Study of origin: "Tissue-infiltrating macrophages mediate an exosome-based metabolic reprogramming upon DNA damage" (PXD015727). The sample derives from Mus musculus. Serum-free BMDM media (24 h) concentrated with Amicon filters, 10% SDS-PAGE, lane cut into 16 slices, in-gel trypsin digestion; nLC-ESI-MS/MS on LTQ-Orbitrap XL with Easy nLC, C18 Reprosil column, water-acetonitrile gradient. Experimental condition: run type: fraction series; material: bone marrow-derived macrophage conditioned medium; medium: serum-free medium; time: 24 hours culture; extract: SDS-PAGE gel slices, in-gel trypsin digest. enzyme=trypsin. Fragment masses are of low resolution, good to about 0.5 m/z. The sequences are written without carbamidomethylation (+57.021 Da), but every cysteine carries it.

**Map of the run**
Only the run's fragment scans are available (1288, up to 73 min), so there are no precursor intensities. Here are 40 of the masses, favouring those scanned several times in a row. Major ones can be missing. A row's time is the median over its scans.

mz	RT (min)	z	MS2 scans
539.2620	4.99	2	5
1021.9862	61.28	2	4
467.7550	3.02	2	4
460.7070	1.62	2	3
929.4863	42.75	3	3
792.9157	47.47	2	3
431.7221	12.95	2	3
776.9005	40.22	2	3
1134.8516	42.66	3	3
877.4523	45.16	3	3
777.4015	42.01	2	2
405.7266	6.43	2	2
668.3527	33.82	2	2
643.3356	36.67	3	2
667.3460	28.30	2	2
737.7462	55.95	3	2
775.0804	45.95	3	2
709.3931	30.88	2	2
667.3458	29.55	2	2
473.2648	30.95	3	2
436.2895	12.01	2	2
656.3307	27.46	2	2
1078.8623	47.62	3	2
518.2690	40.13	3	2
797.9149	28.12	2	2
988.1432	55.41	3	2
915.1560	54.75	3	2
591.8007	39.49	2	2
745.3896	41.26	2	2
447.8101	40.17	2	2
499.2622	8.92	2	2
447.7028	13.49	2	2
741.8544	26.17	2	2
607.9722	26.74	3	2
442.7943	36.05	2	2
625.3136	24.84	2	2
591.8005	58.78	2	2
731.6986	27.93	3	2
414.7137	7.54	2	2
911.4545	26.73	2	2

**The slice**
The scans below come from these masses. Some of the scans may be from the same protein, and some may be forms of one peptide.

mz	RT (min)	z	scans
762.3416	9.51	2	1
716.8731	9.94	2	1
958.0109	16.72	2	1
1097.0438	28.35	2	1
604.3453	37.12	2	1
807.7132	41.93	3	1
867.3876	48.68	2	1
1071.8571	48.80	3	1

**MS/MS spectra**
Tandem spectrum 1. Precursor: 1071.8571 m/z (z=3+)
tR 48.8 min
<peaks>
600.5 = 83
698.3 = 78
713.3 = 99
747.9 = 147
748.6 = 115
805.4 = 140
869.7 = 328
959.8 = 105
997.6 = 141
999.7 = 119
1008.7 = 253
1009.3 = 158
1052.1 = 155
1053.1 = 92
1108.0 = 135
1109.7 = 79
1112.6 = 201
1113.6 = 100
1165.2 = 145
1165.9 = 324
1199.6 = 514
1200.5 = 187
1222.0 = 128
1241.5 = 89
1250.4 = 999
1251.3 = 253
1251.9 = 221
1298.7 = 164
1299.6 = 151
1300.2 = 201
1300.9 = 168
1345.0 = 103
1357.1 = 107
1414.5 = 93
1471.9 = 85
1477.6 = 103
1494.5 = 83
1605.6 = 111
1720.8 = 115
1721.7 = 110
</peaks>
Fragment assignments:
713.3 → y5
997.6 → y8 +GNL
1477.6 → b14
1605.6 → b15 +K
1720.8 → b16 +D
1008.7 → b19++ +PVV
1052.1 → b20++ +S
698.3 → b7-H2O
999.7 → b19-H2O++
1721.7 → b16 M+1
First choice: SSVDDLVGIDYSLLKDPVVSNGNLDM(ox)EFR
Conf.: high, 90%
Protein: Phospholipid transfer protein (Pltp, P55065)

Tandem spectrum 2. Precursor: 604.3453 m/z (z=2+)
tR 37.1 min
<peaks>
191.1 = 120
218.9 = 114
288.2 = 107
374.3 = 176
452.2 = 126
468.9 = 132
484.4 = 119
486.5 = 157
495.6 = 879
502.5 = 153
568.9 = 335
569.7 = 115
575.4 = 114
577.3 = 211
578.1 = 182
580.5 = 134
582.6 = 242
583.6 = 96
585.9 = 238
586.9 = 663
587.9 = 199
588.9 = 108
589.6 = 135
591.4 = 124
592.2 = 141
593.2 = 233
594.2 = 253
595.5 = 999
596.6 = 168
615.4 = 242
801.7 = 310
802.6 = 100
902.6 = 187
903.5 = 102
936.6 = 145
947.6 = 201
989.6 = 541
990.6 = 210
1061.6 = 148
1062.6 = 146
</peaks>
Fragment assignments:
374.3 → y3 +LNK
615.4 → y5 +LK
801.7 → y6 +W
902.6 → y7 +T
989.6 → y8 +S
495.6 → y8++
568.9 → y9++ +F
593.2 → b5
947.6 → b8 +LKL
1061.6 → b9 +N
484.4 → y4-H2O
486.5 → y8-H2O++
288.2 → b3-H2O
575.4 → b5-H2O
191.1 → a2
595.5 → prec-H2O++
802.6 → y6 M+1
903.5 → y7 M+1
990.6 → y8 M+1
First choice: AFSTWLKLNK
Conf.: very high, 99%
Protein: Moesin (Msn, P26041)

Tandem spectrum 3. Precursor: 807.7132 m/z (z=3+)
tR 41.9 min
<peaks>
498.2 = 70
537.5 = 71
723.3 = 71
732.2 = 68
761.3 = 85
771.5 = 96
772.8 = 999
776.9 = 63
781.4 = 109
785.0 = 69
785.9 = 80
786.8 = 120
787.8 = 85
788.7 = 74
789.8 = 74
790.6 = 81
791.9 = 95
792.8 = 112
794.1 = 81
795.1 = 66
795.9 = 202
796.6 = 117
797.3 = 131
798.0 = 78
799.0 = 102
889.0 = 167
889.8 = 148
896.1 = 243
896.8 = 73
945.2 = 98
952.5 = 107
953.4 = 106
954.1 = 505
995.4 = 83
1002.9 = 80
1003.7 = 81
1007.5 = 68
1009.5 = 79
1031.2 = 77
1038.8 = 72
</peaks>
Fragment assignments:
761.3 → y6
1007.5 → y8 +M(ox)V
795.9 → y13++
889.0 → y14++ +W
1002.9 → y16++ +VE
1038.8 → y17++ +A
781.4 → b13++
498.2 → b5-H2O
772.8 → b13-H2O++ or b13-NH3++
First choice: ESEAVEWQQKAQM(ox)VQEDLEK
Conf.: high, 90%
Protein: Moesin (Msn, P26041)

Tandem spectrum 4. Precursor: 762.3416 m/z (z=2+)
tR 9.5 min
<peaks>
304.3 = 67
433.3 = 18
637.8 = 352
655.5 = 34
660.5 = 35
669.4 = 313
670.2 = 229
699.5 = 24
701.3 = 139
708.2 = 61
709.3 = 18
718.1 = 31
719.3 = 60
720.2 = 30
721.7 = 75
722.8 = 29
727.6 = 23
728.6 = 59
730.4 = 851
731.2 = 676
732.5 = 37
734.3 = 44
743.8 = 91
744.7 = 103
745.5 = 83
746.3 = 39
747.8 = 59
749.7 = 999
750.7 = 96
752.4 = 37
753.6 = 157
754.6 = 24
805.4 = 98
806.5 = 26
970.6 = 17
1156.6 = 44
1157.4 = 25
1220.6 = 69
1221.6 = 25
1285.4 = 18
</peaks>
Fragment assignments:
304.3 → y2 +ER
433.3 → y3 +E
805.4 → y6 +RSE
669.4 → y11++
719.3 → b7
1220.6 → b11
660.5 → y11-H2O++
701.3 → b7-H2O
753.6 → prec-H2O++
720.2 → b7 M+1
806.5 → y6 M+1
1221.6 → b11 M+1
First choice: ADAM(ox)AKDRSEEER
Conf.: high, 90%
Protein: Moesin (Msn, P26041)

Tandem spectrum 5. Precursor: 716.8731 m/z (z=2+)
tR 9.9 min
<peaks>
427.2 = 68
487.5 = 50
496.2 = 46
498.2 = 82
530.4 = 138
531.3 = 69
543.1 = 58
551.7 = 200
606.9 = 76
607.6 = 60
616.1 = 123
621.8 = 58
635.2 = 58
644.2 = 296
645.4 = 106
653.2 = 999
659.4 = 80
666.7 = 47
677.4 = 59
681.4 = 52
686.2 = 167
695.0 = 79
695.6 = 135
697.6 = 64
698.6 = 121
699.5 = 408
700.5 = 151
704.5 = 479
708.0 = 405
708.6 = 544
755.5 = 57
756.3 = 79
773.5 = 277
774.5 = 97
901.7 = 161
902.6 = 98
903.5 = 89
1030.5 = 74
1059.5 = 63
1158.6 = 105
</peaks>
Fragment assignments:
530.4 → y4
659.4 → y5 +E
773.5 → y6 +N
901.7 → y7 +K
1030.5 → y8 +E
551.7 → y9++ +A
616.1 → y10++ +E
774.5 → b7
903.5 → b8 +E
1059.5 → b9 +R
1158.6 → b10 +V
644.2 → b11++ +Q
755.5 → y6-H2O
606.9 → y10-H2O++
708.0 → prec-H2O++
902.6 → y7 M+1
First choice: TTEAEKNERVQK
Conf.: very high, 99%
Protein: Moesin (Msn, P26041)

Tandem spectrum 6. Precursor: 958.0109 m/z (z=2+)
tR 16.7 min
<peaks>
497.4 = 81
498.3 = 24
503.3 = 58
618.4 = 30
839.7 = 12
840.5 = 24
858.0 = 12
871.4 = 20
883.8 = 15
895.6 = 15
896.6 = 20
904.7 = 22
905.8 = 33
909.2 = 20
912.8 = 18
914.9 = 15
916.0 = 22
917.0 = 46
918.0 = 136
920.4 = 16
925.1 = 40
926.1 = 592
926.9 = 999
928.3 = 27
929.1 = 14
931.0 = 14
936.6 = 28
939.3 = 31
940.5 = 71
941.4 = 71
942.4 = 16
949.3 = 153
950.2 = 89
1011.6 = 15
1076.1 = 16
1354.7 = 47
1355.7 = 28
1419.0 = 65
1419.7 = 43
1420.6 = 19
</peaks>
Fragment assignments:
497.4 → b4
840.5 → b7 +TIE
949.3 → prec-H2O++
498.3 → b4 M+1
First choice: RKPDTIEVQQM(ox)KAQAR
Conf.: high, 90%
Protein: Moesin (Msn, P26041) (or a close relative)

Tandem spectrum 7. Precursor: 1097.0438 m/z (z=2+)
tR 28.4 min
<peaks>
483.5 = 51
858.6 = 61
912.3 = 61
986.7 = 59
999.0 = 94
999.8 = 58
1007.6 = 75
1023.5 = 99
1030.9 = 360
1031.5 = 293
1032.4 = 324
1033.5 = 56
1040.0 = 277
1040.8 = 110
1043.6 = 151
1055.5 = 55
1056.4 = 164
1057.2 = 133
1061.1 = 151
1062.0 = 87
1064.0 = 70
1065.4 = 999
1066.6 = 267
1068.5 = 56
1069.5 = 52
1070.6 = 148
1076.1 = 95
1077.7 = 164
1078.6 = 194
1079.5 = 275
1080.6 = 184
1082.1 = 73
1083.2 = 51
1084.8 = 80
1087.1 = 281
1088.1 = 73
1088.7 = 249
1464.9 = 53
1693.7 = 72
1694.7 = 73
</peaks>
Fragment assignments:
1023.5 → y9
1464.9 → y13
1693.7 → y15 +TQ
1040.0 → y18++ +QKK
858.6 → b7
986.7 → b8 +Q
1030.9 → y18-H2O++
483.5 → b4-NH3
1694.7 → y15 M+1
First choice: DQKKTQEQLASEM(ox)AELTAR
Conf.: high, 90%
Protein: Moesin (Msn, P26041)

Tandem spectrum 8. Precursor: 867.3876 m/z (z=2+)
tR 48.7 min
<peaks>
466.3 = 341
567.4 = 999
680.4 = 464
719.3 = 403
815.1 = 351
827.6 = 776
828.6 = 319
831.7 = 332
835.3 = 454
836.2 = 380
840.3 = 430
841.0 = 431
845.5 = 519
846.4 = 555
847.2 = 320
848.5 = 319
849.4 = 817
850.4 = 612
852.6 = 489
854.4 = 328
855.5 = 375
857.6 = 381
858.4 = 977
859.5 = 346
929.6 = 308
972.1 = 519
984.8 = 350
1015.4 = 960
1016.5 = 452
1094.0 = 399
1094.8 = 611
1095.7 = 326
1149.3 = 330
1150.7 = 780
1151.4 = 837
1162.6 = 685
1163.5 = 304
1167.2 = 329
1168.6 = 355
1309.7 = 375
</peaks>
Fragment assignments:
466.3 → y4
567.4 → y5 +T
680.4 → y6 +I
827.6 → y7 +F
1015.4 → y9 +ST
1162.6 → y10 +F
1309.7 → y11 +F
719.3 → b5
858.4 → prec-H2O++
828.6 → y7 M+1
1016.5 → y9 M+1
1163.5 → y10 M+1
First choice: M(ox)YNFFSTFITSGM(ox)R
Conf.: very high, 99%
Protein: Phospholipid transfer protein (Pltp, P55065)

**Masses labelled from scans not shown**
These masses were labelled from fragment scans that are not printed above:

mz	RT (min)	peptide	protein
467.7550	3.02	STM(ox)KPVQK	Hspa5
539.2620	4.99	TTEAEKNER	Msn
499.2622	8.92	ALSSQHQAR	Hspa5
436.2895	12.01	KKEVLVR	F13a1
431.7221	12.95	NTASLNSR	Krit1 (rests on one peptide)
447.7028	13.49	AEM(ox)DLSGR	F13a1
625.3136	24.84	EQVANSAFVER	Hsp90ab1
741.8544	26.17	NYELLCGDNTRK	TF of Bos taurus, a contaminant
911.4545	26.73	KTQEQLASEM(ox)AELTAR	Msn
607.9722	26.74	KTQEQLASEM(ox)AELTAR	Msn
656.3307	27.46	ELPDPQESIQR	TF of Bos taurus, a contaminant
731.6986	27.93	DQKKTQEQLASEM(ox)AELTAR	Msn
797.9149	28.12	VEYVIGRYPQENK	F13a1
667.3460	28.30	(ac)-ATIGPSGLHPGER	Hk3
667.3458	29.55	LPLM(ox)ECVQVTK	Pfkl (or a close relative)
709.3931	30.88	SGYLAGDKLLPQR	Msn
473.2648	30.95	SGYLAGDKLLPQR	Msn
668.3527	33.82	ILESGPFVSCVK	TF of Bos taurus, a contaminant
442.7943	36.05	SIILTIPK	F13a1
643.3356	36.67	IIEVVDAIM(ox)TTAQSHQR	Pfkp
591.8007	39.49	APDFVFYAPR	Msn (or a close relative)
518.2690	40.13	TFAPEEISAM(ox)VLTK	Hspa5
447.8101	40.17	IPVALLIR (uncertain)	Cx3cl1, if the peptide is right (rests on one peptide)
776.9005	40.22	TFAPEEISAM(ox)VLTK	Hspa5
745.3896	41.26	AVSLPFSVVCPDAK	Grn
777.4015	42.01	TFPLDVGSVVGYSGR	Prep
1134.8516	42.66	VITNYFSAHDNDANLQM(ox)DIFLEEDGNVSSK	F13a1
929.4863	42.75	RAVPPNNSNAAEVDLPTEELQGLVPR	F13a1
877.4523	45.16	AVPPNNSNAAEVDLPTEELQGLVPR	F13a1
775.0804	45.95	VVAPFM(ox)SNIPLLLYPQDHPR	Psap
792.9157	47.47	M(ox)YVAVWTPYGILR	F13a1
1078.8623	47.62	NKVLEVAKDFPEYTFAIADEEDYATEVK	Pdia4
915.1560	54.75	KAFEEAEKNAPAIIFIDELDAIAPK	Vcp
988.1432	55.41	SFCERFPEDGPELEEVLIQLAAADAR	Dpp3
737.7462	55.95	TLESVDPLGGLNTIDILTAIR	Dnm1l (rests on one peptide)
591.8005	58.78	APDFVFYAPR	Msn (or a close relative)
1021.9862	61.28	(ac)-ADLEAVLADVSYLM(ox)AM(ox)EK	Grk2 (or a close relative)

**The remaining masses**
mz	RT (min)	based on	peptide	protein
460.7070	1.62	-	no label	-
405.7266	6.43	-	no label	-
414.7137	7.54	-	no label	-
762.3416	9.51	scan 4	ADAM(ox)AKDRSEEER	Msn
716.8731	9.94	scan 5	TTEAEKNERVQK	Msn
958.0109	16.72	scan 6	RKPDTIEVQQM(ox)KAQAR	Msn (or a close relative)
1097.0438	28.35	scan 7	DQKKTQEQLASEM(ox)AELTAR	Msn
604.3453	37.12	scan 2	AFSTWLKLNK	Msn
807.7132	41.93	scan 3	ESEAVEWQQKAQM(ox)VQEDLEK	Msn
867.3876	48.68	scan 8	M(ox)YNFFSTFITSGM(ox)R	Pltp
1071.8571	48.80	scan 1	SSVDDLVGIDYSLLKDPVVSNGNLDM(ox)EFR	Pltp

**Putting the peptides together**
- Scans 1 and 8: 2 peptides of Phospholipid transfer protein (Pltp, P55065). These scans cover residues 164-177 and 207-235 of its 493 residues.
- Scans 2, 3, 4, 5, 6 and 7: 6 peptides of Moesin (Msn, P26041). These scans cover residues 54-63, 295-310, 409-427, 439-458 and 496-520 of its 577 residues. 1 of the peptides could also come from a close relative.